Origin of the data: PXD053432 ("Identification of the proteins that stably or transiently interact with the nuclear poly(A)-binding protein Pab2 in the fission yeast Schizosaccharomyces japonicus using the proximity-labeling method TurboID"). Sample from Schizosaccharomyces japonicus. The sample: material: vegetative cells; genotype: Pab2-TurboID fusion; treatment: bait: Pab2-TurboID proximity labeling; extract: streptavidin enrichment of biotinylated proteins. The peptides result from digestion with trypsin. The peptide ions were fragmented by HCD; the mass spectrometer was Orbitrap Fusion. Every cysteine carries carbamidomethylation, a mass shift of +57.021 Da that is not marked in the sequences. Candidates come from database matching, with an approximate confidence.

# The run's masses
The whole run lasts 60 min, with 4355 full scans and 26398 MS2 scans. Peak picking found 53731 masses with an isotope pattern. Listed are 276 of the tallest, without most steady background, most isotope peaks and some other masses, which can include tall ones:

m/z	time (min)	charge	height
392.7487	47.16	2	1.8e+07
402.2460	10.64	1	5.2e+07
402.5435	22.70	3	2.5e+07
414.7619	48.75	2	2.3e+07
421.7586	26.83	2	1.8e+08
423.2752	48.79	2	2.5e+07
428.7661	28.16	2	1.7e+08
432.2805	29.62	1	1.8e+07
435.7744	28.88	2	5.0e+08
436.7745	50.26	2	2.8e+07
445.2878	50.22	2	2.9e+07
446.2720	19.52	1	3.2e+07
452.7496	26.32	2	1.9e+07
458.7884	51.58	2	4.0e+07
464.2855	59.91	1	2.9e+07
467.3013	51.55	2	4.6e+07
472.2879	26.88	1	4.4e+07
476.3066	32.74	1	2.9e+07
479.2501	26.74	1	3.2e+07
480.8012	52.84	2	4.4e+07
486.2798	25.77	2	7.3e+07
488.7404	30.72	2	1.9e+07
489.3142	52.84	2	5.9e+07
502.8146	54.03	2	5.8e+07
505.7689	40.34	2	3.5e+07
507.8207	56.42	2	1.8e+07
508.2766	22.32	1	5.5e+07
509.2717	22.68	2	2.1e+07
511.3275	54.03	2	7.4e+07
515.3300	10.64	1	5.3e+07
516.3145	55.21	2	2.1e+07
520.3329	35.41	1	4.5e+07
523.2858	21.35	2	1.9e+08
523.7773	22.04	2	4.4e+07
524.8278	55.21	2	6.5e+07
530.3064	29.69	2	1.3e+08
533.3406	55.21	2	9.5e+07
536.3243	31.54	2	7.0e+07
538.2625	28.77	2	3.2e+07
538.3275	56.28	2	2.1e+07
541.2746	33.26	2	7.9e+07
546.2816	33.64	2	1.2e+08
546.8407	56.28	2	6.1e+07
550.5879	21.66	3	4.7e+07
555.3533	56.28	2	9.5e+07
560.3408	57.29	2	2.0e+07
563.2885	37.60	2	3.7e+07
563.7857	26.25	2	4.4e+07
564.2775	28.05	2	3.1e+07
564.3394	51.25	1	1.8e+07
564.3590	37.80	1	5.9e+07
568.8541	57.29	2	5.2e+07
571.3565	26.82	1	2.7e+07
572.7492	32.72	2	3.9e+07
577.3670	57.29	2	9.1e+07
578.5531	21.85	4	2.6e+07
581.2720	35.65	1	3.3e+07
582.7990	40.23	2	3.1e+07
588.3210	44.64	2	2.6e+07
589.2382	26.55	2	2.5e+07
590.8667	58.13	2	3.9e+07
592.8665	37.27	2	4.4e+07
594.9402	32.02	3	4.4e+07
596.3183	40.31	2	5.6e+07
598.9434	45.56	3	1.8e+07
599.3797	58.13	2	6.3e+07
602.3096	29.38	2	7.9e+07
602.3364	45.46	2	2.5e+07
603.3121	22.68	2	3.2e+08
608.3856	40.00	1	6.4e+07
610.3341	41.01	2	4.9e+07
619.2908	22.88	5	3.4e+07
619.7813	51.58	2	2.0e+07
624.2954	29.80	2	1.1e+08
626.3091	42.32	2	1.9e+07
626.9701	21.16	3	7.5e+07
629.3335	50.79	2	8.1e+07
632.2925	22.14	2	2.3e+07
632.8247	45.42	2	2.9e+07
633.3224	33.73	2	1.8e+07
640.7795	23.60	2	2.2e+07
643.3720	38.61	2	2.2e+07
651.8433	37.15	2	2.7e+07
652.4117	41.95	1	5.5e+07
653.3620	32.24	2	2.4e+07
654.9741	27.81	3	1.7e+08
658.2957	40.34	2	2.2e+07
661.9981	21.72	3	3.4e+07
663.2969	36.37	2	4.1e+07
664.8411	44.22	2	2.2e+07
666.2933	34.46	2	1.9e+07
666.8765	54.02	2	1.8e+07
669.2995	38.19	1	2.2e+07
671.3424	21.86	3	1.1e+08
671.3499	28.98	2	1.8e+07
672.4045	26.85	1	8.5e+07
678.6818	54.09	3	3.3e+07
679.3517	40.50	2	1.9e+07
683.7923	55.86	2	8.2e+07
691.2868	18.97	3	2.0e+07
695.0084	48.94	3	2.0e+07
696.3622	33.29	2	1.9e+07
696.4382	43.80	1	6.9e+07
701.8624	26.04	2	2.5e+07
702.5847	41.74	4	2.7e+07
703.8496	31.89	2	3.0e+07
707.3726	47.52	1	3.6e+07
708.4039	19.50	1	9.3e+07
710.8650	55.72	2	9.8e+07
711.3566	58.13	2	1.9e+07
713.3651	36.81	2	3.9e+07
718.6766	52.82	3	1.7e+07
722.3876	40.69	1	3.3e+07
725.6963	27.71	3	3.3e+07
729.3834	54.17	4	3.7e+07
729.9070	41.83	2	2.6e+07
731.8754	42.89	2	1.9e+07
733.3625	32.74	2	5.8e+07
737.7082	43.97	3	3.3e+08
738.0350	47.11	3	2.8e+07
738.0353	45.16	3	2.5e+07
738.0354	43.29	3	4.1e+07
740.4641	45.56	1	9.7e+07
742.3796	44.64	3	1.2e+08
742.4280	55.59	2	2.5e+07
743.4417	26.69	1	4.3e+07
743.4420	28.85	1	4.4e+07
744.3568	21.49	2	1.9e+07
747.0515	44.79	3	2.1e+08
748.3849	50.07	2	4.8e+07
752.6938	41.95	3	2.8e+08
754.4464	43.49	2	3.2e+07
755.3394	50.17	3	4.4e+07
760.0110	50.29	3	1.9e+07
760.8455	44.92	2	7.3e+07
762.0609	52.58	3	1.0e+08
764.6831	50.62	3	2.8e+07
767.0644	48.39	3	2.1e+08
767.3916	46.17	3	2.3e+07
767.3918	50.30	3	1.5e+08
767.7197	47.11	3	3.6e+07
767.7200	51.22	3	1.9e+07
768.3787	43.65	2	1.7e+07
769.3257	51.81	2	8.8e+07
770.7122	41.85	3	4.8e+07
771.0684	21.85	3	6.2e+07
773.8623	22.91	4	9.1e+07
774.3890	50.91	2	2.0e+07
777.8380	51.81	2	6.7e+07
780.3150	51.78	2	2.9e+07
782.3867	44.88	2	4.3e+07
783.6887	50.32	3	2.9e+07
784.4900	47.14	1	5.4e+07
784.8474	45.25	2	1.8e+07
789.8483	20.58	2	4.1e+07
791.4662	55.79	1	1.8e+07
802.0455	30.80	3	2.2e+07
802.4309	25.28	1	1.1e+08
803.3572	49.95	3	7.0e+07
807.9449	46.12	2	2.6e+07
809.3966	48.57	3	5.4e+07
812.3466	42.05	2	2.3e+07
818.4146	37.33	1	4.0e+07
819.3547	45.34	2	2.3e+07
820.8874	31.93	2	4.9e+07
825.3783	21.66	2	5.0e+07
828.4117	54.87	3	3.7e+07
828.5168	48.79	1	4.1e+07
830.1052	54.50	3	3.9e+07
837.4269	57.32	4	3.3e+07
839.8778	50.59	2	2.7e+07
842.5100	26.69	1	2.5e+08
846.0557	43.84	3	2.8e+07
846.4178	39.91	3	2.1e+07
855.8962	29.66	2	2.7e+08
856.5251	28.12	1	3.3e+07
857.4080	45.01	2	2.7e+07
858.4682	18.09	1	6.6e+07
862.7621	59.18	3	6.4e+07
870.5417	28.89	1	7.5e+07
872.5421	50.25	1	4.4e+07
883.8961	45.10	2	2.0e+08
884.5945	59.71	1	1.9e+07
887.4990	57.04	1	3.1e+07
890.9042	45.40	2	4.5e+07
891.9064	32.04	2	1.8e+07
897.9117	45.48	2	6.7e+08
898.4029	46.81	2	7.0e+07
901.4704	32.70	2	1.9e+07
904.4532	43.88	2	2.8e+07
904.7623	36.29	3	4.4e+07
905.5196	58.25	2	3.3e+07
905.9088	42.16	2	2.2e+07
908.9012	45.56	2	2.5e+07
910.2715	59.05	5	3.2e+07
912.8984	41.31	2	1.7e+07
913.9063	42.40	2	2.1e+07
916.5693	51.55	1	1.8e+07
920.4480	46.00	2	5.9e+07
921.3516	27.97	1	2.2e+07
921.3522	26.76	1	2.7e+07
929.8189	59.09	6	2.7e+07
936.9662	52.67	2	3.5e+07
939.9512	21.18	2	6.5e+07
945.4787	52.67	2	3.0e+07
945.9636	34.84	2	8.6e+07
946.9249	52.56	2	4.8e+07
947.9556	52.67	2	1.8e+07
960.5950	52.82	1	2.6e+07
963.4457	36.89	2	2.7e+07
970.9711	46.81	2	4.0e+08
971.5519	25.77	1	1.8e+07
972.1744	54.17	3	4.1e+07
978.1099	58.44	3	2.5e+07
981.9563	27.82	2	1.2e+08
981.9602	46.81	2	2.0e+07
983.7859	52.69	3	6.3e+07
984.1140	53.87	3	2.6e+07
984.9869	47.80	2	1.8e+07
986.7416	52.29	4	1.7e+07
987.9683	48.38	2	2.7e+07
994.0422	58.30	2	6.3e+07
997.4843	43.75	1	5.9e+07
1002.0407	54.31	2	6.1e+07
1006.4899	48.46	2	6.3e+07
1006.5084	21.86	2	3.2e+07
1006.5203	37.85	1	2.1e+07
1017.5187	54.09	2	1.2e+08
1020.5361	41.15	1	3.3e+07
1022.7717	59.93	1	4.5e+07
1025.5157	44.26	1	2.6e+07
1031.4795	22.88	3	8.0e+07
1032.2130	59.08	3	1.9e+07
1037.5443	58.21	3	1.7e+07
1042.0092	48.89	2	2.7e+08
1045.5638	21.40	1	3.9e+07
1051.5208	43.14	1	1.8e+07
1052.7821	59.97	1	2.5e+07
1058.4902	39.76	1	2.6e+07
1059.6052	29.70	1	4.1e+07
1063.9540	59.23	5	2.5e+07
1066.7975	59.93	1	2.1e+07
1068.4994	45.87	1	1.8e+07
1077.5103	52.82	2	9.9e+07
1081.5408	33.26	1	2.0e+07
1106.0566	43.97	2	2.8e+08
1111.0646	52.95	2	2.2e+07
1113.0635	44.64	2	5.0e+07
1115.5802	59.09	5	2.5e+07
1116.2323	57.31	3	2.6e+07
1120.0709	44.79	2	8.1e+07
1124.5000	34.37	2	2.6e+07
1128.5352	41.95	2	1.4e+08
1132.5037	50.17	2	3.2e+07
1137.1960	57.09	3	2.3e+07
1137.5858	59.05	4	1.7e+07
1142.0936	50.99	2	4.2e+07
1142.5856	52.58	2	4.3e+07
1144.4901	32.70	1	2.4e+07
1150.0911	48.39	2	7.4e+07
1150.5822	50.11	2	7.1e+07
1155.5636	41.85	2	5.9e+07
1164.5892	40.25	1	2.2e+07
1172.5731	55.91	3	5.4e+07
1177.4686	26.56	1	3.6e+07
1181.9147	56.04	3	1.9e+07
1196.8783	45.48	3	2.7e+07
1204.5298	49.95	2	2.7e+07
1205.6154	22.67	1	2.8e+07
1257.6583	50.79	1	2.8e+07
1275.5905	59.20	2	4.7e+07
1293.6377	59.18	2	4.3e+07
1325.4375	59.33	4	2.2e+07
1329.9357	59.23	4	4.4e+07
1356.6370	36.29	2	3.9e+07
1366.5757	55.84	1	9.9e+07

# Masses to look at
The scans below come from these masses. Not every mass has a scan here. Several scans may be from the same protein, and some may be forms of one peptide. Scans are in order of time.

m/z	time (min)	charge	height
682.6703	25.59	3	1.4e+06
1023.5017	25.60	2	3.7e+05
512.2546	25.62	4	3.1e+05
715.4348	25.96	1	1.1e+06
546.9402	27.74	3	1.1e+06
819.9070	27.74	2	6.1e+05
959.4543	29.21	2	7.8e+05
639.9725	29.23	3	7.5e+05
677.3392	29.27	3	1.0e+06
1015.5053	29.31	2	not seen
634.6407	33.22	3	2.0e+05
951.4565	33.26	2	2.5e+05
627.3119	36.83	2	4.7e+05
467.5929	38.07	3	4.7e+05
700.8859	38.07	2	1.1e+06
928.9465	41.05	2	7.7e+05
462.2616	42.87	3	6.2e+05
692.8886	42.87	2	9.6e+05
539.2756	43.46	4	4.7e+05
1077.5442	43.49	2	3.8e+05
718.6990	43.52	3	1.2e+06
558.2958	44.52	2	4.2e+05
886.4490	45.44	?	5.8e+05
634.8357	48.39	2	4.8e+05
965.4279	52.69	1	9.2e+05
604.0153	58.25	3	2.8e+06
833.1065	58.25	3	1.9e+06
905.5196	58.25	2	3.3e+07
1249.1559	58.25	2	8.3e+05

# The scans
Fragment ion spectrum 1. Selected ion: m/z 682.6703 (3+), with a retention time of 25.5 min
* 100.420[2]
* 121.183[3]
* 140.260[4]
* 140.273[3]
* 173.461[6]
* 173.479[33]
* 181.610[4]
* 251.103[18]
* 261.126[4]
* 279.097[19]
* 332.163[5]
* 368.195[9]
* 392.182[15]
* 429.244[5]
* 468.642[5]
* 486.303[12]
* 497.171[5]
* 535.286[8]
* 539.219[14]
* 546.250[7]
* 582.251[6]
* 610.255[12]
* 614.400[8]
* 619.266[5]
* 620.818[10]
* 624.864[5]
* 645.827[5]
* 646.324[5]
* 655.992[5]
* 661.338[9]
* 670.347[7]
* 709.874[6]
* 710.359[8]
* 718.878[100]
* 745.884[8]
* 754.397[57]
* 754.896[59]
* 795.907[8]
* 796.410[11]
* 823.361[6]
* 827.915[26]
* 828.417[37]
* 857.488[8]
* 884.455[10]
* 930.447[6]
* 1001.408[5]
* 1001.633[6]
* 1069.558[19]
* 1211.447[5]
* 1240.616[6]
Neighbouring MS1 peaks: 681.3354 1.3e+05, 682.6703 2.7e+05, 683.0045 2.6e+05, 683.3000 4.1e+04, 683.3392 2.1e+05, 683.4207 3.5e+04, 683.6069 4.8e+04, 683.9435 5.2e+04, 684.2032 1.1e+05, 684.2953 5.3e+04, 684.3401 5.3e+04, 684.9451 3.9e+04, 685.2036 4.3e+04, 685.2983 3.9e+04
What each peak is: 486.303 = y4; 614.400 = y5 +K; 857.488 = y8 +GAD; 429.244 = y8^2+; 1069.558 = y10 +PD; 535.286 = y10^2+; 1240.616 = y12 +GN; 620.818 = y12^2+; 670.347 = y13^2+ +V; 718.878 = y14^2+ +P; 754.397 = y15^2+ +A; 827.915 = y16^2+ +M[Oxidation]; 884.455 = y17^2+ +L; 279.097 = b2 +DY; 392.182 = b3 +L; 539.219 = b4 +M[Oxidation]; 610.255 = b5 +A; 661.338 = y13-18^2+; 709.874 = y14-18^2+; 710.359 = y14-17^2+; 745.884 = y15-17^2+; 251.103 = a2; 261.126 = internal LM[Oxidation]; 332.163 = internal LM[Oxidation]A; 368.195 = internal PVGN; 754.896 = y15^2+ iso1; 828.417 = y16^2+ iso1
Peptide matches:
1. DYLM[Oxidation]APVGNPDGADKPNKK [99%]

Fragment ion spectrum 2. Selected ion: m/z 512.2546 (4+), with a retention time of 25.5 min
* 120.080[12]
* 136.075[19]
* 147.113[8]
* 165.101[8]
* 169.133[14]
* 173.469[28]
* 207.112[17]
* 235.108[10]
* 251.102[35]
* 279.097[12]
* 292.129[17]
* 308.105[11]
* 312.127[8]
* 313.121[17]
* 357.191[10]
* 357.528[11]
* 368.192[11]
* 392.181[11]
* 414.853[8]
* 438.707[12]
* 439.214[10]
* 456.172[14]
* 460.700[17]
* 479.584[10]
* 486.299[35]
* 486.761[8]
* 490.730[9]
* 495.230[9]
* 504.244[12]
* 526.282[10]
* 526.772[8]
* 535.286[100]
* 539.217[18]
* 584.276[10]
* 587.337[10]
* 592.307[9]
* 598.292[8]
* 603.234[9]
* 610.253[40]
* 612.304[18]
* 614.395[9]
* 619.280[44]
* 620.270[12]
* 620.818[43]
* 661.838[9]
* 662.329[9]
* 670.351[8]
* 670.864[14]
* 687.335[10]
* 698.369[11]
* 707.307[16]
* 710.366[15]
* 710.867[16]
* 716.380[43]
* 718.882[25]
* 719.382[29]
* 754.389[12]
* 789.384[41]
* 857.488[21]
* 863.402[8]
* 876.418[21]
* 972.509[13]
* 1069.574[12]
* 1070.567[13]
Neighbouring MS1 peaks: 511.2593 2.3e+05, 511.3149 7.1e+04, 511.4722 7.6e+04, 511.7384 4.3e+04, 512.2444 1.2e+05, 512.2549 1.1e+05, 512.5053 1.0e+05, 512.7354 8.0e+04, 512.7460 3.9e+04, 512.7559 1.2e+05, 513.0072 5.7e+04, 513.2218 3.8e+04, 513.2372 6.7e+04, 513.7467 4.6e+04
The same neutral mass as scan 1, at another charge and at about the same time. The peaks in common include that scan's y5, y8, y10, y10^2+, y12^2+, y13^2+, y14^2+ and y15^2+.
What each peak is: 147.113 = y1 +K; 486.299 = y4 +PNK; 614.395 = y5 +K; 857.488 = y8 +GAD; 972.509 = y9 +D; 486.761 = y9^2+; 1069.574 = y10 +P; 535.286 = y10^2+; 357.191 = y10^3+; 592.307 = y11^2+ +N; 620.818 = y12^2+ +G; 670.351 = y13^2+ +V; 718.882 = y14^2+ +P; 479.584 = y14^3+; 754.389 = y15^2+ +A; 279.097 = b2 +DY; 392.181 = b3 +L; 539.217 = b4 +M[Oxidation]; 610.253 = b5 +A; 707.307 = b6 +P; 863.402 = b8 +VG; 526.282 = y10-18^2+; 526.772 = y10-17^2+; 612.304 = y12-17^2+; 661.838 = y13-17^2+; 710.366 = y14-17^2+; 251.102 = a2; 368.192 = internal PVGN; 456.172 = internal PDGAD; 495.230 = internal YLM[Oxidation]A; 136.075 = immonium Y; 357.528 = y10^3+ iso1; 710.867 = y14-17^2+ iso1; 719.382 = y14^2+ iso1
Peptide matches:
1. DYLM[Oxidation]APVGNPDGADKPNKK [99%]

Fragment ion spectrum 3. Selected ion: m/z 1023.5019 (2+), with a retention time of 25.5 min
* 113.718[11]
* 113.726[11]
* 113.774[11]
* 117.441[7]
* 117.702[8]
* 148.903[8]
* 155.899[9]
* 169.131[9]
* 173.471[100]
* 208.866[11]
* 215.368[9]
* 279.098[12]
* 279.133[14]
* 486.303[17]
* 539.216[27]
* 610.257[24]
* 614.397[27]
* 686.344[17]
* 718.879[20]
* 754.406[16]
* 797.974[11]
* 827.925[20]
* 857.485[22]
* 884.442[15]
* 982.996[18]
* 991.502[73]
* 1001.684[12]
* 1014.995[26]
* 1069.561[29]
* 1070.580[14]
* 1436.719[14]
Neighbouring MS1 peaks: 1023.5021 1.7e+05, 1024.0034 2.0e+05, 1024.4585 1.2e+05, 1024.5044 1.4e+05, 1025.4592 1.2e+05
The same neutral mass as scan 2, in a different charge state and at about the same time. Shared peaks include that scan's b4, b5, y4, y5, y8, y10, y14^2+ and y15^2+.
What each peak is: 486.303 = y4; 614.397 = y5 +K; 857.485 = y8 +GAD; 1069.561 = y10 +PD; 718.879 = y14^2+; 754.406 = y15^2+ +A; 827.925 = y16^2+ +M[Oxidation]; 884.442 = y17^2+ +L; 279.098 = b2 +DY; 539.216 = b4 +LM[Oxidation]; 610.257 = b5 +A; 991.502 = p-64^2+; 1014.995 = p-17^2+
Peptide matches:
1. DYLM[Oxidation]APVGNPDGADKPNKK [90%]

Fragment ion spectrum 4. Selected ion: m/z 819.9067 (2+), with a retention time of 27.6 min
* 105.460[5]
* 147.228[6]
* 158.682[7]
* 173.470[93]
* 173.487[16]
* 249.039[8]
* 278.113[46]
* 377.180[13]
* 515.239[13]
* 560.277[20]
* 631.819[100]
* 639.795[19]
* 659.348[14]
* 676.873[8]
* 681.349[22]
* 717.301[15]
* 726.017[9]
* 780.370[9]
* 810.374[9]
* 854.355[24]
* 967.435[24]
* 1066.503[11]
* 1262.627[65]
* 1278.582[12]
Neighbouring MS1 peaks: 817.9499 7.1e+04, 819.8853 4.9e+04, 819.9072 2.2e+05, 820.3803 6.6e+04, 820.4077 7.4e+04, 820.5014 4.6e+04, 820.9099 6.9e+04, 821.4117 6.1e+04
What each peak is: 515.239 = y4; 717.301 = y6 +SD; 854.355 = y7 +H; 967.435 = y8 +L; 1066.503 = y9 +V; 1262.627 = y11 +PV; 631.819 = y11^2+; 681.349 = y12^2+ +V; 278.113 = b2 +YN; 377.180 = b3 +V
Peptide matches:
1. YNVPVVLHSDHCAK [99%]

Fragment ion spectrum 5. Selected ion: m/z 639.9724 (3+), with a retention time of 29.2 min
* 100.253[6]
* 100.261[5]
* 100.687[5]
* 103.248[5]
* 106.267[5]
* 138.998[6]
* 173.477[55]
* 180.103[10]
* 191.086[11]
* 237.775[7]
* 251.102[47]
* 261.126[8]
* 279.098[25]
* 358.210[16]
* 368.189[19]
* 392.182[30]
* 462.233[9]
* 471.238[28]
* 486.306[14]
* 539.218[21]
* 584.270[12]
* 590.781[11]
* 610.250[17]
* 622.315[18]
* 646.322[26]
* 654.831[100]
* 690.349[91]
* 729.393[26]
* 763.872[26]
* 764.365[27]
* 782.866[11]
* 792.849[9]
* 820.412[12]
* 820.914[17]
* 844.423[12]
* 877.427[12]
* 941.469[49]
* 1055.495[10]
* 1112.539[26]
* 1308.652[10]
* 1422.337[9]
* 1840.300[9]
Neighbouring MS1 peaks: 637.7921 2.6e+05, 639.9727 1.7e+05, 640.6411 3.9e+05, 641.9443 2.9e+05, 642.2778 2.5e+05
Relative to scan 1, the neutral mass is about 128.09 Da lighter. Recurring here: scan 1's b2, b3, b4 and b5. Moved by the same mass, divided by the ion's charge: that scan's y4 to 358.210 (y3 here), y5 to 486.306 (y4 here), y8 to 729.393 (y7 here), y10 to 941.469 (y9 here), y10^2+ to 471.238 (y9^2+ here).
What each peak is: 358.210 = y3 +PNK; 486.306 = y4 +K; 729.393 = y7 +GAD; 844.423 = y8 +D; 941.469 = y9 +P; 471.238 = y9^2+; 1055.495 = y10 +N; 1112.539 = y11 +G; 1308.652 = y13 +PV; 654.831 = y13^2+; 690.349 = y14^2+ +A; 763.872 = y15^2+ +M[Oxidation]; 820.412 = y16^2+ +L; 279.098 = b2 +DY; 392.182 = b3 +L; 539.218 = b4 +M[Oxidation]; 610.250 = b5 +A; 462.233 = y9-18^2+; 646.322 = y13-17^2+; 251.102 = a2; 261.126 = internal LM[Oxidation]; 584.270 = internal PDGADK; 820.914 = y16^2+ iso1
Peptide matches:
1. DYLM[Oxidation]APVGNPDGADKPNK [99%]

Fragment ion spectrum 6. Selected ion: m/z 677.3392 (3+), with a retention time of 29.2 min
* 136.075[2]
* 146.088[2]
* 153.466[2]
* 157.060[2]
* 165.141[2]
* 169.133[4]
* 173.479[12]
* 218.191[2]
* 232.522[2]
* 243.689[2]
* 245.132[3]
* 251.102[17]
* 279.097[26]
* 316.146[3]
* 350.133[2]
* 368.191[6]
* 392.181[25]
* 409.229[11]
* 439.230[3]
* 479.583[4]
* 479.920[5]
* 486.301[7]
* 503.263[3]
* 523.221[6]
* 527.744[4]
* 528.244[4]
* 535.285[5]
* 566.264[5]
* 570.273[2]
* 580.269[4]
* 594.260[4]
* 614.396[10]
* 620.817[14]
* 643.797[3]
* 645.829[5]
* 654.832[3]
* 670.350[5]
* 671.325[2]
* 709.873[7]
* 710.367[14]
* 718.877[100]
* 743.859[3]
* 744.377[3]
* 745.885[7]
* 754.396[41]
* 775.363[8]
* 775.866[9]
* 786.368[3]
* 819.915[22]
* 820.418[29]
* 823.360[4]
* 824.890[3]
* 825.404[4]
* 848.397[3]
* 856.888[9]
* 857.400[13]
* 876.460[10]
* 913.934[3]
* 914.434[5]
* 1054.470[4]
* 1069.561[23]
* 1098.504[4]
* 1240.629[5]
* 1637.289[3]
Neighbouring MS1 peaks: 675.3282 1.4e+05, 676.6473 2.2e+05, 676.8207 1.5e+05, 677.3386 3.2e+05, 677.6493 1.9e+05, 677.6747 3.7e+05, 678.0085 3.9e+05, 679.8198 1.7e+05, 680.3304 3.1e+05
Compared with scan 1, this peptide measures about 15.99 Da lighter. The peaks in common include that scan's y5, y10, y10^2+, y12, y12^2+, y13^2+, y14^2+ and y15^2+. Shifted by that mass, divided by the ion's charge: scan 1's b4 to 523.221, b5 to 594.260, y16^2+ to 819.915, y17^2+ to 876.460.
What each peak is: 486.301 = y4; 614.396 = y5 +K; 1069.561 = y10; 535.285 = y10^2+; 1240.629 = y12 +GN; 620.817 = y12^2+; 670.350 = y13^2+ +V; 718.877 = y14^2+ +P; 754.396 = y15^2+ +A; 819.915 = y16^2+ +M; 876.460 = y17^2+ +L; 279.097 = b2 +DY; 392.181 = b3 +L; 523.221 = b4 +M; 594.260 = b5 +A; 709.873 = y14-18^2+; 710.367 = y14-17^2+; 745.885 = y15-17^2+; 251.102 = a2; 566.264 = a5; 245.132 = internal LM; 368.191 = internal PVGN; 580.269 = internal PVGNPD; 136.075 = immonium Y; 820.418 = y16^2+ iso1
Peptide matches:
1. DYLMAPVGNPDGADKPNKK [99%]

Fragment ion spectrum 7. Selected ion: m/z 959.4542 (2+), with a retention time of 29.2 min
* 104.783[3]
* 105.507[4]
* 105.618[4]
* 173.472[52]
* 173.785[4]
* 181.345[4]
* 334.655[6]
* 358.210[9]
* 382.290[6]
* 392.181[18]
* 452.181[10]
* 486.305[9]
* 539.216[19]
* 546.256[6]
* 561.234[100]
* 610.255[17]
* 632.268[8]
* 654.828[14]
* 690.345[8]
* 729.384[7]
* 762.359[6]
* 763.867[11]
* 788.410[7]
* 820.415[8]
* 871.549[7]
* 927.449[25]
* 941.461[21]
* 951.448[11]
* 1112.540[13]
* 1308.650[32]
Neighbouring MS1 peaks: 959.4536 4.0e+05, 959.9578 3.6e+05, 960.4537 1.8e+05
Same neutral mass as scan 5, at another charge and at about the same time. The peaks in common include scan 5's y7, y9, y11, y13, y13^2+, y14^2+, y15^2+ and y16^2+.
What each peak is: 358.210 = y3 +PNK; 486.305 = y4 +K; 729.384 = y7 +GAD; 941.461 = y9 +PD; 1112.540 = y11 +GN; 1308.650 = y13 +PV; 654.828 = y13^2+; 690.345 = y14^2+ +A; 763.867 = y15^2+ +M[Oxidation]; 820.415 = y16^2+ +L; 392.181 = b3 +DYL; 539.216 = b4 +M[Oxidation]; 610.255 = b5 +A; 788.410 = y16-64^2+; 546.256 = b5-64; 927.449 = p-64^2+
Peptide matches:
1. DYLM[Oxidation]APVGNPDGADKPNK [99%]

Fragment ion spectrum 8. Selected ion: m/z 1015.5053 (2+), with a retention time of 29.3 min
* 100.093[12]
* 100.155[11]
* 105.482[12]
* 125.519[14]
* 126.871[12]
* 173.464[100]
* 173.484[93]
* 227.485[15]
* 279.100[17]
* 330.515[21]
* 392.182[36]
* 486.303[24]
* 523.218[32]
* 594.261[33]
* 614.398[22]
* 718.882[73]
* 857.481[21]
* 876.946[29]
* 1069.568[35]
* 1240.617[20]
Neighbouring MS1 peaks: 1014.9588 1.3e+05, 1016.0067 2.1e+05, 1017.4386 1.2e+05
Same neutral mass as scan 6, in a different charge state and at about the same time. The peaks in common include scan 6's b3, b4, b5, y4, y5, y10, y12 and y14^2+.
What each peak is: 486.303 = y4; 614.398 = y5 +K; 857.481 = y8 +GAD; 1069.568 = y10 +PD; 1240.617 = y12 +GN; 718.882 = y14^2+ +PV; 279.100 = b2 +DY; 392.182 = b3 +L; 523.218 = b4 +M; 594.261 = b5 +A
Peptide matches:
1. DYLMAPVGNPDGADKPNKK [99%]

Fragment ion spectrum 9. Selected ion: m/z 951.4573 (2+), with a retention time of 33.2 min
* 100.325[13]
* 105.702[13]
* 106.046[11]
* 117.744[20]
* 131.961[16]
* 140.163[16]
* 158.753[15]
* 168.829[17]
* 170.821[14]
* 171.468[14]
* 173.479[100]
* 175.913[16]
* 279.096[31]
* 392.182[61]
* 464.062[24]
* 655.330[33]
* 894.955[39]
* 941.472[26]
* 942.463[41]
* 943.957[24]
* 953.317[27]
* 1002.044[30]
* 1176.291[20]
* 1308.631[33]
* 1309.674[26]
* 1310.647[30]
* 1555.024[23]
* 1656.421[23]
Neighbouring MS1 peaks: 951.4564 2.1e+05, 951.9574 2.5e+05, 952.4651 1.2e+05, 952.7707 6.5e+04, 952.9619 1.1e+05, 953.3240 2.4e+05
Against scan 7, the neutral mass is about 15.99 Da lighter. Recurring here: scan 7's b3, y9 and y13.
What each peak is: 941.472 = y9; 1308.631 = y13; 279.096 = b2 +DY; 392.182 = b3 +L; 655.330 = y6-17; 942.463 = p-18^2+
Peptide matches:
1. DYLMAPVGNPDGADKPNK [60%]

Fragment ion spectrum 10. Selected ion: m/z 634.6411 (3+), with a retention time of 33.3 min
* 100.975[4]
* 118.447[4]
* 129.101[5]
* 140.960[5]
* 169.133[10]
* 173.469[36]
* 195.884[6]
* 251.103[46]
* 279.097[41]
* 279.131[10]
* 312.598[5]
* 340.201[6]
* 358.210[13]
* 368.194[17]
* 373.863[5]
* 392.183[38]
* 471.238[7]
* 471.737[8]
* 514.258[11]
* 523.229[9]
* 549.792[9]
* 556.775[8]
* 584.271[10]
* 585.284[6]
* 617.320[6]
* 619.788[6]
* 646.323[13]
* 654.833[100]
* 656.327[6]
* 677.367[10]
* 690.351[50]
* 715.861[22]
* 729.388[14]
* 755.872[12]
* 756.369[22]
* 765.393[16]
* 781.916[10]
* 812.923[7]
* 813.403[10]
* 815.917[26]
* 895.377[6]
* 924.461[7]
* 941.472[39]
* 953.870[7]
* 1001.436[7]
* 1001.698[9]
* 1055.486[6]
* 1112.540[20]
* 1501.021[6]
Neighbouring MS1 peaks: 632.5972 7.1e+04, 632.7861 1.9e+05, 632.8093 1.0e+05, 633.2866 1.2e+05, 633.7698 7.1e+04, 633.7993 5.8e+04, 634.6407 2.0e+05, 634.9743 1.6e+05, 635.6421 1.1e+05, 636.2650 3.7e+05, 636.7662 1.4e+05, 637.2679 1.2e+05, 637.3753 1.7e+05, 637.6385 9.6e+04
Relative to scan 7, the neutral mass is about 15.99 Da lighter. The peaks in common include scan 7's b3, y3, y7, y9, y11, y13^2+ and y14^2+. Shifted by that mass, divided by the ion's charge: scan 7's b4 to 523.229, y15^2+ to 755.872.
What each peak is: 358.210 = y3 +PNK; 729.388 = y7; 941.472 = y9 +PD; 471.238 = y9^2+; 1112.540 = y11 +GN; 556.775 = y11^2+; 654.833 = y13^2+ +PV; 690.351 = y14^2+ +A; 755.872 = y15^2+ +M; 279.097 = b2 +DY; 392.183 = b3 +L; 523.229 = b4 +M; 129.101 = y1-18; 340.201 = y3-18; 646.323 = y13-17^2+; 251.103 = a2; 368.194 = internal PVGN; 584.271 = internal PDGADK; 471.737 = y9^2+ iso1
Peptide matches:
1. DYLMAPVGNPDGADKPNK [90%]

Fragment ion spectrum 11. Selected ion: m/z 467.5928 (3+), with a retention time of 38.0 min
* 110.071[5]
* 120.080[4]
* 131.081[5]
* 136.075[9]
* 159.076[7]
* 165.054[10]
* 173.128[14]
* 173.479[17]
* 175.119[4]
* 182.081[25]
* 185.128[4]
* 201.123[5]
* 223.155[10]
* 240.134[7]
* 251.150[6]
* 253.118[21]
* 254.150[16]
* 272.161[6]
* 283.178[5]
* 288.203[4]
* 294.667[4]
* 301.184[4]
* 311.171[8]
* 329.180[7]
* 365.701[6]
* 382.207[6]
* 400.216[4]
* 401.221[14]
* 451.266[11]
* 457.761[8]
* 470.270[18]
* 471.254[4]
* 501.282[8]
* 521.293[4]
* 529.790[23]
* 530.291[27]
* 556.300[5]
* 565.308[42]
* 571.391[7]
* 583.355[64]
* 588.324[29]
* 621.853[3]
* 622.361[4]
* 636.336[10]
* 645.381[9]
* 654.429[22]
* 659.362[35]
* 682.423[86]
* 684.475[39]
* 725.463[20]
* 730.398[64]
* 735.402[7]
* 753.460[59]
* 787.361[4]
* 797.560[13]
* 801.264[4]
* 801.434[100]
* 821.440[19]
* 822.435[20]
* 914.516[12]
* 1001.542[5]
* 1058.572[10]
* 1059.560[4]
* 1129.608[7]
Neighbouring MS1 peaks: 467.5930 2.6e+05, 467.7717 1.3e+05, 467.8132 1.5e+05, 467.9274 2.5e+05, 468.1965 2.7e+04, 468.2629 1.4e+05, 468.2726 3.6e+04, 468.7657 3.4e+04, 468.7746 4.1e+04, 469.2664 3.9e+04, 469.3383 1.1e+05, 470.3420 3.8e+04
What each peak is: 175.119 = y1 +R; 288.203 = y2 +I; 451.266 = y3 +Y; 588.324 = y4 +H; 294.667 = y4^2+; 659.362 = y5 +A; 730.398 = y6 +A; 365.701 = y6^2+; 801.434 = y7 +A; 401.221 = y7^2+; 914.516 = y8 +I; 457.761 = y8^2+; 1001.542 = y9 +S; 501.282 = y9^2+; 1058.572 = y10 +G; 529.790 = y10^2+; 1129.608 = y11 +A; 565.308 = y11^2+; 621.853 = y12^2+ +I; 159.076 = b2 +AS; 272.161 = b3 +I; 400.216 = b5 +AG; 556.300 = y11-18^2+; 254.150 = b3-18; 382.207 = b5-18; 131.081 = a2; 173.128 = internal SI-28; 185.128 = internal IA; 201.123 = internal SI; 329.180 = internal SIAG; 110.071 = immonium H; 136.075 = immonium Y; 530.291 = y10^2+ iso1
Peptide matches:
1. ASIAGSIAAAHYIR [99%]

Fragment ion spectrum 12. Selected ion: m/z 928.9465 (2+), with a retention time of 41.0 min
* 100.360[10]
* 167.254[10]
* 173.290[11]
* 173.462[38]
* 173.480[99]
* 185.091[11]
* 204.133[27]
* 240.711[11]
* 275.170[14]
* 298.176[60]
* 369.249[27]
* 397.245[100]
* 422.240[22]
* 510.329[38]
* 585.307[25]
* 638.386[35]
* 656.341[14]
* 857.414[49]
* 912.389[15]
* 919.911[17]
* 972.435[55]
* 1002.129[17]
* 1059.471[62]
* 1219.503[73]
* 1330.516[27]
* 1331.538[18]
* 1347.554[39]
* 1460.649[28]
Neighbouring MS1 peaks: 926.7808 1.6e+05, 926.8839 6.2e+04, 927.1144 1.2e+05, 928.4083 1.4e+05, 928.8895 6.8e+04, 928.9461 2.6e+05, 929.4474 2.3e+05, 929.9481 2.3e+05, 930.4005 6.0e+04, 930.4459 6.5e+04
What each peak is: 204.133 = y2 +GK; 275.170 = y3 +A; 422.240 = y4 +F; 585.307 = y5 +Y; 656.341 = y6 +A; 857.414 = y9 +GGS; 972.435 = y10 +N[Deamidated]; 1059.471 = y11 +S; 1219.503 = y12 +C; 1347.554 = y13 +Q; 1460.649 = y14 +L; 185.091 = b2 +SP; 298.176 = b3 +I; 397.245 = b4 +V; 510.329 = b5 +L; 638.386 = b6 +Q; 369.249 = a4
Peptide matches:
1. SPIVLQCSN[Deamidated]GGSAYFAGK [99%]

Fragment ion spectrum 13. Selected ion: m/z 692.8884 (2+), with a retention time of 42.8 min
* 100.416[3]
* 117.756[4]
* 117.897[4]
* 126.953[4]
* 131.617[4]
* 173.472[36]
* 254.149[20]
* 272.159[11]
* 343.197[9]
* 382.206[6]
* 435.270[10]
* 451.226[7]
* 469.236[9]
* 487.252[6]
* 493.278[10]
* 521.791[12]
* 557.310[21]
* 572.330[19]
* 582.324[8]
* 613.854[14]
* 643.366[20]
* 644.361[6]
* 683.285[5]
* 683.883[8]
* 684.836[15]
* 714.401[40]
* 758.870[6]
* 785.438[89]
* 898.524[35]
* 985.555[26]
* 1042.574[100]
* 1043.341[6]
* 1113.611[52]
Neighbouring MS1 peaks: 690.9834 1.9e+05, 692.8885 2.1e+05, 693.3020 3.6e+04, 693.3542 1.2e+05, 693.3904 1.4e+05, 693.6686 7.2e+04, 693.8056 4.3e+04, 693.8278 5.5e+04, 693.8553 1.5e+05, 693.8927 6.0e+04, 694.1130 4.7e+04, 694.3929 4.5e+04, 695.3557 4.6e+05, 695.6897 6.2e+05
What each peak is: 435.270 = y3 +FIR; 572.330 = y4 +H; 643.366 = y5 +A; 714.401 = y6 +A; 785.438 = y7 +A; 898.524 = y8 +I; 985.555 = y9 +S; 493.278 = y9^2+; 1042.574 = y10 +G; 521.791 = y10^2+; 1113.611 = y11 +A; 557.310 = y11^2+; 613.854 = y12^2+ +I; 272.159 = b3 +ASI; 343.197 = b4 +A; 487.252 = b6 +GS; 254.149 = b3-18; 382.206 = b5-18; 469.236 = b6-18; 582.324 = b7-18; 683.883 = p-18^2+
Peptide matches:
1. ASIAGSIAAAHFIR [99%]

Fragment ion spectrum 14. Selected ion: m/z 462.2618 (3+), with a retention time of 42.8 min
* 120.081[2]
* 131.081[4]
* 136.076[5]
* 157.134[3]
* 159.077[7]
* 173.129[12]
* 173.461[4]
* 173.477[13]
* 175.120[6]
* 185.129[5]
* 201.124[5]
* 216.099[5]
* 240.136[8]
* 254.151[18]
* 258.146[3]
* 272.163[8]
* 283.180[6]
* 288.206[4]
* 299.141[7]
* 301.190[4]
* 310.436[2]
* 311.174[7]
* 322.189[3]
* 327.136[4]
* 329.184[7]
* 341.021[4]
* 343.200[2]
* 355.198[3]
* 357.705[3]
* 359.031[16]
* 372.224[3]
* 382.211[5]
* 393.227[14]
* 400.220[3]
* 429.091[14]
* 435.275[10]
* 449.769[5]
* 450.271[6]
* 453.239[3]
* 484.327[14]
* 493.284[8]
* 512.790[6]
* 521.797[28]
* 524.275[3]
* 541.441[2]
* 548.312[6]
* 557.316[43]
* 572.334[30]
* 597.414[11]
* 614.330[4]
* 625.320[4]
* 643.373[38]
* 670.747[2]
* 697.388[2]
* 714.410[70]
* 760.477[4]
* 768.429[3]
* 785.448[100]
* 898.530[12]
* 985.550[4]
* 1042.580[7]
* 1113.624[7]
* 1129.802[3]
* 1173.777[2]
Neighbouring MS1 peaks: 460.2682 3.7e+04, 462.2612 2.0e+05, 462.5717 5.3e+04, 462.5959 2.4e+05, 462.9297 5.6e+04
Same neutral mass as scan 13, at another charge and at about the same time. The peaks in common include that scan's y6, y7, y8, y9^2+, y10, y10^2+, y11 and y11^2+.
What each peak is: 175.120 = y1 +R; 288.206 = y2 +I; 435.275 = y3 +F; 572.334 = y4 +H; 643.373 = y5 +A; 322.189 = y5^2+; 714.410 = y6 +A; 357.705 = y6^2+; 785.448 = y7 +A; 393.227 = y7^2+; 898.530 = y8 +I; 449.769 = y8^2+; 493.284 = y9^2+ +S; 1042.580 = y10 +G; 521.797 = y10^2+; 1113.624 = y11 +A; 557.316 = y11^2+; 159.077 = b2 +AS; 272.163 = b3 +I; 343.200 = b4 +A; 400.220 = b5 +G; 697.388 = y6-17; 512.790 = y10-18^2+; 548.312 = y11-18^2+; 254.151 = b3-18; 382.211 = b5-18; 131.081 = a2; 372.224 = a5; 157.134 = internal IA-28; 173.129 = internal SI-28; 185.129 = internal IA; 201.124 = internal SI; 216.099 = internal AGS; 240.136 = internal GSI-18; 258.146 = internal GSI; 329.184 = internal SIAG; 120.081 = immonium F
Peptide matches:
1. ASIAGSIAAAHFIR [99%]

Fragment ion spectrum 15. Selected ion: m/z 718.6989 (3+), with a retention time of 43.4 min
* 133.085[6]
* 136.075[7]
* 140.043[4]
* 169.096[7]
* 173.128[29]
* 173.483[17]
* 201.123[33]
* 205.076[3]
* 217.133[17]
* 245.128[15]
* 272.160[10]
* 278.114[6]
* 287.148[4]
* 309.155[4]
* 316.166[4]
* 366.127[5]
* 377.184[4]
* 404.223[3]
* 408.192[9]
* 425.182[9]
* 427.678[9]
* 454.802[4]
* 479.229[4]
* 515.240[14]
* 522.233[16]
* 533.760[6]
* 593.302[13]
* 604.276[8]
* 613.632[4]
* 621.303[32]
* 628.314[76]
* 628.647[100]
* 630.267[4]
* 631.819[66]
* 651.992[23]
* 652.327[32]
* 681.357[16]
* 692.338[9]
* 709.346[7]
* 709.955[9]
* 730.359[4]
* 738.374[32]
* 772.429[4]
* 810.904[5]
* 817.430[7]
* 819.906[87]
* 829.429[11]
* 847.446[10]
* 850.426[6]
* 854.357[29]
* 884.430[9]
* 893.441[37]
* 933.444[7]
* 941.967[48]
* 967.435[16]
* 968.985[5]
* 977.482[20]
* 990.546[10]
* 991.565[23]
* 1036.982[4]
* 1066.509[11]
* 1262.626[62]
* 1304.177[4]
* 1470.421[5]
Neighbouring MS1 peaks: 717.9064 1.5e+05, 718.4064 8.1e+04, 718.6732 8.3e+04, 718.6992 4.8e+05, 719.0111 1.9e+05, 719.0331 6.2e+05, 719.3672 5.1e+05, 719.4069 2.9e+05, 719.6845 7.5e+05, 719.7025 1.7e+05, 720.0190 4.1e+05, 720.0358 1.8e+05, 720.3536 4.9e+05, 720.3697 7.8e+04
Against scan 4, the neutral mass is about 515.28 Da heavier. Recurring here: that scan's y4, y7, y8, y9, y11, y11^2+ and y12^2+.
What each peak is: 515.240 = y4; 630.267 = y5 +D; 854.357 = y7 +HS; 427.678 = y7^2+; 967.435 = y8 +L; 1066.509 = y9 +V; 533.760 = y9^2+; 1262.626 = y11 +PV; 631.819 = y11^2+; 681.357 = y12^2+ +V; 738.374 = y13^2+ +N; 819.906 = y14^2+ +Y; 893.441 = y15^2+ +F; 941.967 = y16^2+ +P; 628.314 = y16^3+; 977.482 = y17^2+ +A; 651.992 = y17^3+; 201.123 = b2 +SI; 272.160 = b3 +A; 810.904 = y14-18^2+; 884.430 = y15-18^2+; 933.444 = y16-17^2+; 173.128 = a2; 169.096 = internal AP; 217.133 = internal PF-28; 245.128 = internal PF; 278.114 = internal YN; 316.166 = internal APF; 377.184 = internal YNV; 408.192 = internal PFY; 425.182 = internal FYN; 479.229 = internal APFY; 522.233 = internal PFYN; 621.303 = internal PFYNV; 136.075 = immonium Y; 628.647 = y16^3+ iso1; 652.327 = y17^3+ iso1
Peptide matches:
1. SIAPFYNVPVVLHSDHCAK [99%]

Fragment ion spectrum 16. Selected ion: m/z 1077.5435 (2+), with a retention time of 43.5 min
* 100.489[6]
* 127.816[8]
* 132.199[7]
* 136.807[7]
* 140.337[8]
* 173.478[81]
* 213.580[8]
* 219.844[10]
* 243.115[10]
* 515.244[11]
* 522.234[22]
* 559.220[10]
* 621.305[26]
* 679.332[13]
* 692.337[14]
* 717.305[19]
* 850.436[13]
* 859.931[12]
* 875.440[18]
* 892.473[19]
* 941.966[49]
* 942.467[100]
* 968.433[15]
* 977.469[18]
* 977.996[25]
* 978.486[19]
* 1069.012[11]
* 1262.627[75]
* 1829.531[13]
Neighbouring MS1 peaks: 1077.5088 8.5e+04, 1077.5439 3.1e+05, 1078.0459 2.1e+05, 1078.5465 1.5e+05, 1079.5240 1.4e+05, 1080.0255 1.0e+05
Same neutral mass as scan 15, at another charge and at about the same time. Shared peaks include scan 15's y4, y11, y16^2+ and y17^2+.
What each peak is: 515.244 = y4; 717.305 = y6 +SD; 1262.627 = y11; 941.966 = y16^2+; 977.469 = y17^2+ +A; 679.332 = b6; 892.473 = b8 +NV; 875.440 = b8-17; 1069.012 = p-17^2+; 522.234 = internal PFYN; 621.305 = internal PFYNV; 942.467 = y16^2+ iso1
Peptide matches:
1. SIAPFYNVPVVLHSDHCAK [90%]

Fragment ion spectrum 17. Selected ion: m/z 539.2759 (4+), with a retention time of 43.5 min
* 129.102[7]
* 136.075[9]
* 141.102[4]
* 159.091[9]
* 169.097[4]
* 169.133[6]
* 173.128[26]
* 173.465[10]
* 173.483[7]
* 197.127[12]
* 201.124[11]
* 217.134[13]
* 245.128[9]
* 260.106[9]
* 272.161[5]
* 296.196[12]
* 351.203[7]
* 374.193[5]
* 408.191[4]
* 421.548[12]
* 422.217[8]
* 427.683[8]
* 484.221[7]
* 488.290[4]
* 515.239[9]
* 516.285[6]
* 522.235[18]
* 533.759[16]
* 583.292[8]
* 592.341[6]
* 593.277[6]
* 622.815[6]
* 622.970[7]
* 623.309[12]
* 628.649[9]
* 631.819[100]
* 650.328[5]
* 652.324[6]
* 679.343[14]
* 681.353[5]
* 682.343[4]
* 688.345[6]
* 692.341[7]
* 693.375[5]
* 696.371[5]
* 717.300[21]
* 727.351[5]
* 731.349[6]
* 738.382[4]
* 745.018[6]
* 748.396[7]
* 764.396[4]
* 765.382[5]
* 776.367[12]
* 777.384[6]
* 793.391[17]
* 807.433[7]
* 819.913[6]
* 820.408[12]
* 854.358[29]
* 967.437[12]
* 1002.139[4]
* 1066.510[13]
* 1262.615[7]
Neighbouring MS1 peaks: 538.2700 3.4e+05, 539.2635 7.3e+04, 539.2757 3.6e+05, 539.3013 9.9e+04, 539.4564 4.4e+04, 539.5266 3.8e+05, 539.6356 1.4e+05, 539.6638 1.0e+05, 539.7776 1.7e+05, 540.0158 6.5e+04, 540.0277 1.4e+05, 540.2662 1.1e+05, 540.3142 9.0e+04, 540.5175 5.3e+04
Same neutral mass as scan 15, at another charge and at about the same time. Recurring here: that scan's y7^2+, y8, y9, y9^2+, y11^2+, y12^2+, y13^2+ and y14^2+.
What each peak is: 515.239 = y4; 717.300 = y6 +SD; 854.358 = y7 +H; 427.683 = y7^2+; 967.437 = y8 +L; 484.221 = y8^2+; 1066.510 = y9 +V; 533.759 = y9^2+; 583.292 = y10^2+ +V; 631.819 = y11^2+ +P; 421.548 = y11^3+; 681.353 = y12^2+ +V; 738.382 = y13^2+ +N; 819.913 = y14^2+ +Y; 201.124 = b2 +SI; 272.161 = b3 +A; 516.285 = b5 +PF; 679.343 = b6 +Y; 793.391 = b7 +N; 129.102 = y1-18; 622.815 = y11-18^2+; 623.309 = y11-17^2+; 351.203 = b4-18; 776.367 = b7-17; 173.128 = a2; 488.290 = a5; 141.102 = internal AP-28; 169.097 = internal AP; 169.133 = internal VP-28; 197.127 = internal VP; 217.134 = internal PF-28; 245.128 = internal PF; 296.196 = internal VPV; 408.191 = internal PFY; 522.235 = internal PFYN; 136.075 = immonium Y
Peptide matches:
1. SIAPFYNVPVVLHSDHCAK [99%]

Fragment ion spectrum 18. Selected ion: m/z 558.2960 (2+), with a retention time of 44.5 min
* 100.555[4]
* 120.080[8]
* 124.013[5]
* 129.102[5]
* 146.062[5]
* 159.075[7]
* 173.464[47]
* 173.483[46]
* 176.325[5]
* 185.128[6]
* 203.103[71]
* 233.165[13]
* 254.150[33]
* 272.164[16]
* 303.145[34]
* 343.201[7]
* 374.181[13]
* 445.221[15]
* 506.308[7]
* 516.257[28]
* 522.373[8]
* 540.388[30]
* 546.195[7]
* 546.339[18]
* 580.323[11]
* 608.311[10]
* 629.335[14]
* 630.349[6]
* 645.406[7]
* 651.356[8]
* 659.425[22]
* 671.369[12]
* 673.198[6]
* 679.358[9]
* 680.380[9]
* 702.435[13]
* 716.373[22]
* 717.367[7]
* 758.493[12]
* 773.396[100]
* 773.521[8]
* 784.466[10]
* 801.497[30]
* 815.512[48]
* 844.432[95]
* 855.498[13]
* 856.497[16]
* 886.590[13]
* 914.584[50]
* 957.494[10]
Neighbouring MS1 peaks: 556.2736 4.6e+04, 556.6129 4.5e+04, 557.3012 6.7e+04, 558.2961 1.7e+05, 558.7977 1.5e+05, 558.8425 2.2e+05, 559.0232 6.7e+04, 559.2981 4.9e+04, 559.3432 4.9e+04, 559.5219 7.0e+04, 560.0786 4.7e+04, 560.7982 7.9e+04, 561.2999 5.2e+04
Relative to scan 13, this peptide measures about 269.18 Da lighter. Recurring here: scan 13's b3 and b4. Shifted by that mass: that scan's y4 to 303.145 (y2 here), y5 to 374.181 (y3 here), y6 to 445.221 (y4 here), y7 to 516.257 (y5 here), y8 to 629.335 (y6 here).
What each peak is: 303.145 = y2 +HF; 374.181 = y3 +A; 445.221 = y4 +A; 516.257 = y5 +A; 629.335 = y6 +I; 716.373 = y7 +S; 773.396 = y8 +G; 844.432 = y9 +A; 159.075 = b2 +AS; 272.164 = b3 +I; 343.201 = b4 +A; 671.369 = b8; 254.150 = b3-18; 185.128 = internal IA; 120.080 = immonium F
Peptide matches:
1. ASIAGSIAAAHF [99%]

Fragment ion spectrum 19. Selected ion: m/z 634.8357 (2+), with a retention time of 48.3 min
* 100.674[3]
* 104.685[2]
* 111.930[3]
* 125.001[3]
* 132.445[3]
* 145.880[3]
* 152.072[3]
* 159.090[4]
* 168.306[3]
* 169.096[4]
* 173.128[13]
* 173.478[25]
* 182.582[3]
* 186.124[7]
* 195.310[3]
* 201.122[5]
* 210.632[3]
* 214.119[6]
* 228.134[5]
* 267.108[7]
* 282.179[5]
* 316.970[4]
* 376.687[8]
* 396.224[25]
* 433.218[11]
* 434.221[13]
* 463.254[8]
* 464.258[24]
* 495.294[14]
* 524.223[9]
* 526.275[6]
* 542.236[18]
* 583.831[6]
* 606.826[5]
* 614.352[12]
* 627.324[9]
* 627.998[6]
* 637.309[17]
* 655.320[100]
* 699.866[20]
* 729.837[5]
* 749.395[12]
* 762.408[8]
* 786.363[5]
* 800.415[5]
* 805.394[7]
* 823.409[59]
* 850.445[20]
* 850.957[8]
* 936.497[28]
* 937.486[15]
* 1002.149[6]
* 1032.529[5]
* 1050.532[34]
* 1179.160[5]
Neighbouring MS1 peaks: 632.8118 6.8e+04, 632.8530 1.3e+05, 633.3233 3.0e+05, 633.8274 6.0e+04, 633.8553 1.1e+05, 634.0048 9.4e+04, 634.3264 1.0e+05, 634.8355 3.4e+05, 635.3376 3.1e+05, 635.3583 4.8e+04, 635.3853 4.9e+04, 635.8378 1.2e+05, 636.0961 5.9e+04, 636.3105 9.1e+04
What each peak is: 614.352 = y6; 267.108 = b2 +EH; 542.236 = b5 +GFA; 655.320 = b6 +I; 376.687 = b7^2+ +P; 823.409 = b8 +A; 936.497 = b9 +I; 1050.532 = b10 +N; 201.122 = y2-18; 524.223 = b5-18; 637.309 = b6-18; 805.394 = b8-18; 1032.529 = b10-18; 627.324 = a6; 169.096 = internal PA; 186.124 = internal NV-28; 214.119 = internal NV; 228.134 = internal IN; 282.179 = internal AIP; 396.224 = internal PAIN; 495.294 = internal PAINV
Peptide matches:
1. EHGFAIPAINVT [50%]
2. EHGFALPAINVT [50%]

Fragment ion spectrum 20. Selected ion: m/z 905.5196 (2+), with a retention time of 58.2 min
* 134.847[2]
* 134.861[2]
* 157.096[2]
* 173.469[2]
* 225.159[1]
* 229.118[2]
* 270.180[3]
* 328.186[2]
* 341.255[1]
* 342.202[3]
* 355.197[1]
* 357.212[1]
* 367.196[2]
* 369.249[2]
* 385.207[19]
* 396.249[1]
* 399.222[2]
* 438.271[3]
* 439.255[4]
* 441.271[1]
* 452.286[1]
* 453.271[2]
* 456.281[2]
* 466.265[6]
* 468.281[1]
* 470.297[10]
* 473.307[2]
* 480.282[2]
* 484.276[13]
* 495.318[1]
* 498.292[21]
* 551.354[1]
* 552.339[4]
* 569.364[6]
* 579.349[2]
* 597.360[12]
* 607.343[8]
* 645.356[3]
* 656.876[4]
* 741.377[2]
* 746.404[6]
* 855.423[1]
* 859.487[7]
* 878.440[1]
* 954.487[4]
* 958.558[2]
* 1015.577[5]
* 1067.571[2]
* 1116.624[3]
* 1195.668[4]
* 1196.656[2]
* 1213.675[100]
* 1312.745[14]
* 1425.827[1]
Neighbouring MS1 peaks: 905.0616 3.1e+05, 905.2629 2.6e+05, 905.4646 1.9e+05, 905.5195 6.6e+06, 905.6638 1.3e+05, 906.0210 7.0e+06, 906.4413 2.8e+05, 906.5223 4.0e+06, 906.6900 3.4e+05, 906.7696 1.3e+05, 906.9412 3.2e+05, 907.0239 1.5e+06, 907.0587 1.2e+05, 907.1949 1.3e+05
What each peak is: 473.307 = y4; 645.356 = y6 +GD; 746.404 = y7 +T; 859.487 = y8 +I; 958.558 = y9 +V; 1015.577 = y10 +G; 1116.624 = y11 +T; 1213.675 = y12 +P; 607.343 = y12^2+; 1312.745 = y13 +V; 656.876 = y13^2+; 1425.827 = y14 +I; 157.096 = b2 +GV; 270.180 = b3 +L; 385.207 = b4 +D; 498.292 = b5 +I; 597.360 = b6 +V; 341.255 = y3-18; 456.281 = y4-17; 1195.668 = y12-18; 1196.656 = y12-17; 367.196 = b4-18; 480.282 = b5-18; 579.349 = b6-18; 357.212 = a4; 470.297 = a5; 569.364 = a6; 229.118 = internal LD; 328.186 = internal VLD; 342.202 = internal LDI; 355.197 = internal VPTG; 441.271 = internal VLDI; 468.281 = internal PTGVI
Peptide matches:
1. GVLDIVPTGVITGDNVLK [99%]

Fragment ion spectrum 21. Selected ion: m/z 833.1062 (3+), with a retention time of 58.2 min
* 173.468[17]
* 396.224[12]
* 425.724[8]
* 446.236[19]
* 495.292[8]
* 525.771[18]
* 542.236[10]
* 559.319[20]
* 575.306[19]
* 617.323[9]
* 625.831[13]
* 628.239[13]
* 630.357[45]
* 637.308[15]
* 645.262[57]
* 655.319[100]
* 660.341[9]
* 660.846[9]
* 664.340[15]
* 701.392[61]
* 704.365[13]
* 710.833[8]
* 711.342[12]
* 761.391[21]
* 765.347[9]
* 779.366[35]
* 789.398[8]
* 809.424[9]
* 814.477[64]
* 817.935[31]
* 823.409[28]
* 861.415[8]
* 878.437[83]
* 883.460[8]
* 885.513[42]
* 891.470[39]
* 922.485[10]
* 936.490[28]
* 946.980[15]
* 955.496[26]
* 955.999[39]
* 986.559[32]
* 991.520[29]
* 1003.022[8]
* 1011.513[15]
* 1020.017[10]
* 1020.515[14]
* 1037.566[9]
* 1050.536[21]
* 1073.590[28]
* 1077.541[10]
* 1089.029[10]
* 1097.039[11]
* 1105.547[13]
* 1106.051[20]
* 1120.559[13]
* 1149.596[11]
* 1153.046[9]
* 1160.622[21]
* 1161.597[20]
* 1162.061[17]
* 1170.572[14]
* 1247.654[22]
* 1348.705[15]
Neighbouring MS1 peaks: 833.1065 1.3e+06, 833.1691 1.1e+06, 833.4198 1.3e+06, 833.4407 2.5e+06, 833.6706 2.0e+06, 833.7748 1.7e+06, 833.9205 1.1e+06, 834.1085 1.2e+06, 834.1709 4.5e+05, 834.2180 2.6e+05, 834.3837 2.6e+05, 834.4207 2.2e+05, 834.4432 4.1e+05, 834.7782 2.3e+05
What each peak is: 446.236 = y4; 559.319 = y5 +L; 630.357 = y6 +A; 701.392 = y7 +A; 814.477 = y8 +I; 885.513 = y9 +A; 986.559 = y10 +T; 1073.590 = y11 +S; 1160.622 = y12 +S; 1247.654 = y13 +S; 1348.705 = y14 +T; 542.236 = b5; 655.319 = b6 +I; 823.409 = b8 +PA; 936.490 = b9 +I; 1050.536 = b10 +N; 525.771 = b10^2+; 1149.596 = b11 +V; 575.306 = b11^2+; 625.831 = b12^2+ +T; 637.308 = b6-18; 660.341 = b13-18^2+; 396.224 = internal PAIN; 495.292 = internal PAINV; 660.846 = b13-18^2+ iso1
Peptide matches:
1. EHGFAIPAINVTSSSTAIAALEAAR [99%]

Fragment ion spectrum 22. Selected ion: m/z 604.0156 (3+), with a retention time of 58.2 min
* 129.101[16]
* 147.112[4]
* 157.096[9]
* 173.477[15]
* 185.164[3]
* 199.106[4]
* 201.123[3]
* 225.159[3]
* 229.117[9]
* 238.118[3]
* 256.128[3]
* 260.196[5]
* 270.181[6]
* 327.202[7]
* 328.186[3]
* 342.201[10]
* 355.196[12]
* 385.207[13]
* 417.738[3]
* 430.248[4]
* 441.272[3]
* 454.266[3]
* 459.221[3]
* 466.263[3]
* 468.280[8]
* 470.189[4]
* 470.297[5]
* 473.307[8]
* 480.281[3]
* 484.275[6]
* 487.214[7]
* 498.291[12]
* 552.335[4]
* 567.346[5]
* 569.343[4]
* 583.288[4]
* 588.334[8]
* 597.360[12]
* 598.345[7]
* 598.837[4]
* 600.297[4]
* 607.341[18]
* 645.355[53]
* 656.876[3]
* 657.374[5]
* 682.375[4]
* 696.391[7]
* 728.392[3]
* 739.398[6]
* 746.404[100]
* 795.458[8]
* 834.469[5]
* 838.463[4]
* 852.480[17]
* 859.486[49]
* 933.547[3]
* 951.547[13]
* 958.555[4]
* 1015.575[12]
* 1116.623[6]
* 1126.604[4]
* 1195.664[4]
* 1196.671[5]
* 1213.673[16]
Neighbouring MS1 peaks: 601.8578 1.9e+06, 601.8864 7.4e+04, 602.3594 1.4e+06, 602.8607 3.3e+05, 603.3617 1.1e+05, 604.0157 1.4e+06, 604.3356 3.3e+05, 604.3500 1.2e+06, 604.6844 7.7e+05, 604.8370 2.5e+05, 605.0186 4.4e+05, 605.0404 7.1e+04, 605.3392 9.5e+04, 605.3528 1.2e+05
Same neutral mass as scan 20, at another charge and at about the same time. The peaks in common include scan 20's y7, y8, y9, y10, y11, y12, y12^2+ and y13^2+.
What each peak is: 147.112 = y1 +K; 260.196 = y2 +L; 473.307 = y4 +NV; 588.334 = y5 +D; 645.355 = y6 +G; 746.404 = y7 +T; 859.486 = y8 +I; 430.248 = y8^2+; 958.555 = y9 +V; 1015.575 = y10 +G; 1116.623 = y11 +T; 1213.673 = y12 +P; 607.341 = y12^2+; 656.876 = y13^2+ +V; 157.096 = b2 +GV; 270.181 = b3 +L; 385.207 = b4 +D; 498.291 = b5 +I; 597.360 = b6 +V; 795.458 = b8 +PT; 852.480 = b9 +G; 951.547 = b10 +V; 728.392 = y7-18; 1195.664 = y12-18; 480.281 = b5-18; 834.469 = b9-18; 933.547 = b10-18; 129.101 = a2; 470.297 = a5; 598.345 = p-17^3+; 199.106 = internal PT; 201.123 = internal LD-28; 229.117 = internal LD; 238.118 = internal PTG-18; 256.128 = internal PTG; 327.202 = internal NVL; 328.186 = internal VLD; 342.201 = internal LDI; 355.196 = internal VPTG; 441.272 = internal VLDI; 468.280 = internal PTGVI; 1196.671 = y12-18 iso1
Peptide matches:
1. GVLDIVPTGVITGDNVLK [99%]

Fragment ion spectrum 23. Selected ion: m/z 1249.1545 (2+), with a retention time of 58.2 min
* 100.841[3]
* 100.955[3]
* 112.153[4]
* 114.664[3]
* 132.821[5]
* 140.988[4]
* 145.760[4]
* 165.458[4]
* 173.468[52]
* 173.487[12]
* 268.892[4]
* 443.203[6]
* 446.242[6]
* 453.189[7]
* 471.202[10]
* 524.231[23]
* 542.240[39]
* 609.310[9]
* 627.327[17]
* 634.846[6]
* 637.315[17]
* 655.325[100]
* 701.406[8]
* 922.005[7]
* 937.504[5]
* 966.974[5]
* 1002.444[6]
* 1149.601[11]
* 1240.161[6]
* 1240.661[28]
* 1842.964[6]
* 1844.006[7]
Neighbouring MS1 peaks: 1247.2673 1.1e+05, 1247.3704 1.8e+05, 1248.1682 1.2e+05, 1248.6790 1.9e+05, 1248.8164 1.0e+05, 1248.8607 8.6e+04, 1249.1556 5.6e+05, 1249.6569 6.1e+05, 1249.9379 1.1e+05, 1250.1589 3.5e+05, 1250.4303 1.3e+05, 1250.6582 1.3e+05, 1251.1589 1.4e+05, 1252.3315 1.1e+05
The same neutral mass as scan 21, at another charge and at about the same time. Recurring here: scan 21's b5, b6, b11, y4 and y7.
What each peak is: 446.242 = y4; 701.406 = y7 +AAL; 1842.964 = y19; 922.005 = y19^2+; 471.202 = b4; 542.240 = b5 +A; 655.325 = b6 +I; 1149.601 = b11; 453.189 = b4-18; 524.231 = b5-18; 637.315 = b6-18; 627.327 = a6; 1240.161 = p-18^2+; 1240.661 = p-17^2+
Peptide matches:
1. EHGFAIPAINVTSSSTAIAALEAAR [90%]

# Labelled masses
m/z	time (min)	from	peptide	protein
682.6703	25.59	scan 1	DYLM[Oxidation]APVGNPDGADKPNKK	a variant or close relative of Fructose-bisphosphate aldolase (B6K0B6)
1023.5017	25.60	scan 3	DYLM[Oxidation]APVGNPDGADKPNKK	a variant or close relative of Fructose-bisphosphate aldolase (B6K0B6)
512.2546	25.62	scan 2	DYLM[Oxidation]APVGNPDGADKPNKK	a variant or close relative of Fructose-bisphosphate aldolase (B6K0B6)
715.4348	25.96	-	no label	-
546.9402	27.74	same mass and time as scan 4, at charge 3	YNVPVVLHSDHCAK	a variant or close relative of Fructose-bisphosphate aldolase (B6K0B6)
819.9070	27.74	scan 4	YNVPVVLHSDHCAK	a variant or close relative of Fructose-bisphosphate aldolase (B6K0B6)
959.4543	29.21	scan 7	DYLM[Oxidation]APVGNPDGADKPNK	a variant or close relative of Fructose-bisphosphate aldolase (B6K0B6)
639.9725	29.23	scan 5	DYLM[Oxidation]APVGNPDGADKPNK	a variant or close relative of Fructose-bisphosphate aldolase (B6K0B6)
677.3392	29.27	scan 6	DYLMAPVGNPDGADKPNKK	a variant or close relative of Fructose-bisphosphate aldolase (B6K0B6)
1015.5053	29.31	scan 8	DYLMAPVGNPDGADKPNKK	a variant or close relative of Fructose-bisphosphate aldolase (B6K0B6)
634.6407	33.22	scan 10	DYLMAPVGNPDGADKPNK	a variant or close relative of Fructose-bisphosphate aldolase (B6K0B6)
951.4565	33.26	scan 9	DYLMAPVGNPDGADKPNK (uncertain)	a variant or close relative of Fructose-bisphosphate aldolase (B6K0B6), if the peptide is right
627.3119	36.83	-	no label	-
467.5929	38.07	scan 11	ASIAGSIAAAHYIR	Fructose-bisphosphate aldolase (B6K0B6)
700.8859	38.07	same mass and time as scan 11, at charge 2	ASIAGSIAAAHYIR	Fructose-bisphosphate aldolase (B6K0B6)
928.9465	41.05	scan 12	SPIVLQCSN[Deamidated]GGSAYFAGK	a variant or close relative of Fructose-bisphosphate aldolase (B6K0B6)
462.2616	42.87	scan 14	ASIAGSIAAAHFIR	a variant or close relative of Fructose-bisphosphate aldolase (B6K0B6)
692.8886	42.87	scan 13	ASIAGSIAAAHFIR	a variant or close relative of Fructose-bisphosphate aldolase (B6K0B6)
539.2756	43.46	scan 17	SIAPFYNVPVVLHSDHCAK	a variant or close relative of Fructose-bisphosphate aldolase (B6K0B6)
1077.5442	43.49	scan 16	SIAPFYNVPVVLHSDHCAK	a variant or close relative of Fructose-bisphosphate aldolase (B6K0B6)
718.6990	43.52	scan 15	SIAPFYNVPVVLHSDHCAK	a variant or close relative of Fructose-bisphosphate aldolase (B6K0B6)
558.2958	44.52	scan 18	ASIAGSIAAAHF	a variant or close relative of Fructose-bisphosphate aldolase (B6K0B6)
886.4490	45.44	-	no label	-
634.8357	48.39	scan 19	EHGFAIPAINVT (I or L uncertain)	Fructose-bisphosphate aldolase (B6K0B6)
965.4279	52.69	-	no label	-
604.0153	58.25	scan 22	GVLDIVPTGVITGDNVLK	Fructose-bisphosphate aldolase (B6K0B6)
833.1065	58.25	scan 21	EHGFAIPAINVTSSSTAIAALEAAR	Fructose-bisphosphate aldolase (B6K0B6)
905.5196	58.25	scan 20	GVLDIVPTGVITGDNVLK	Fructose-bisphosphate aldolase (B6K0B6)
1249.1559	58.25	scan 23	EHGFAIPAINVTSSSTAIAALEAAR	Fructose-bisphosphate aldolase (B6K0B6)

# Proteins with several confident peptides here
- Scans 1, 2, 3, 4, 5, 6, 7, 8, 10, 11, 12, 13, 14, 15, 16, 17, 18, 19, 20, 21, 22 and 23: 11 peptides of Fructose-bisphosphate aldolase (SJAG_01310, B6K0B6) or of its close relatives. Scan 9 may belong here too.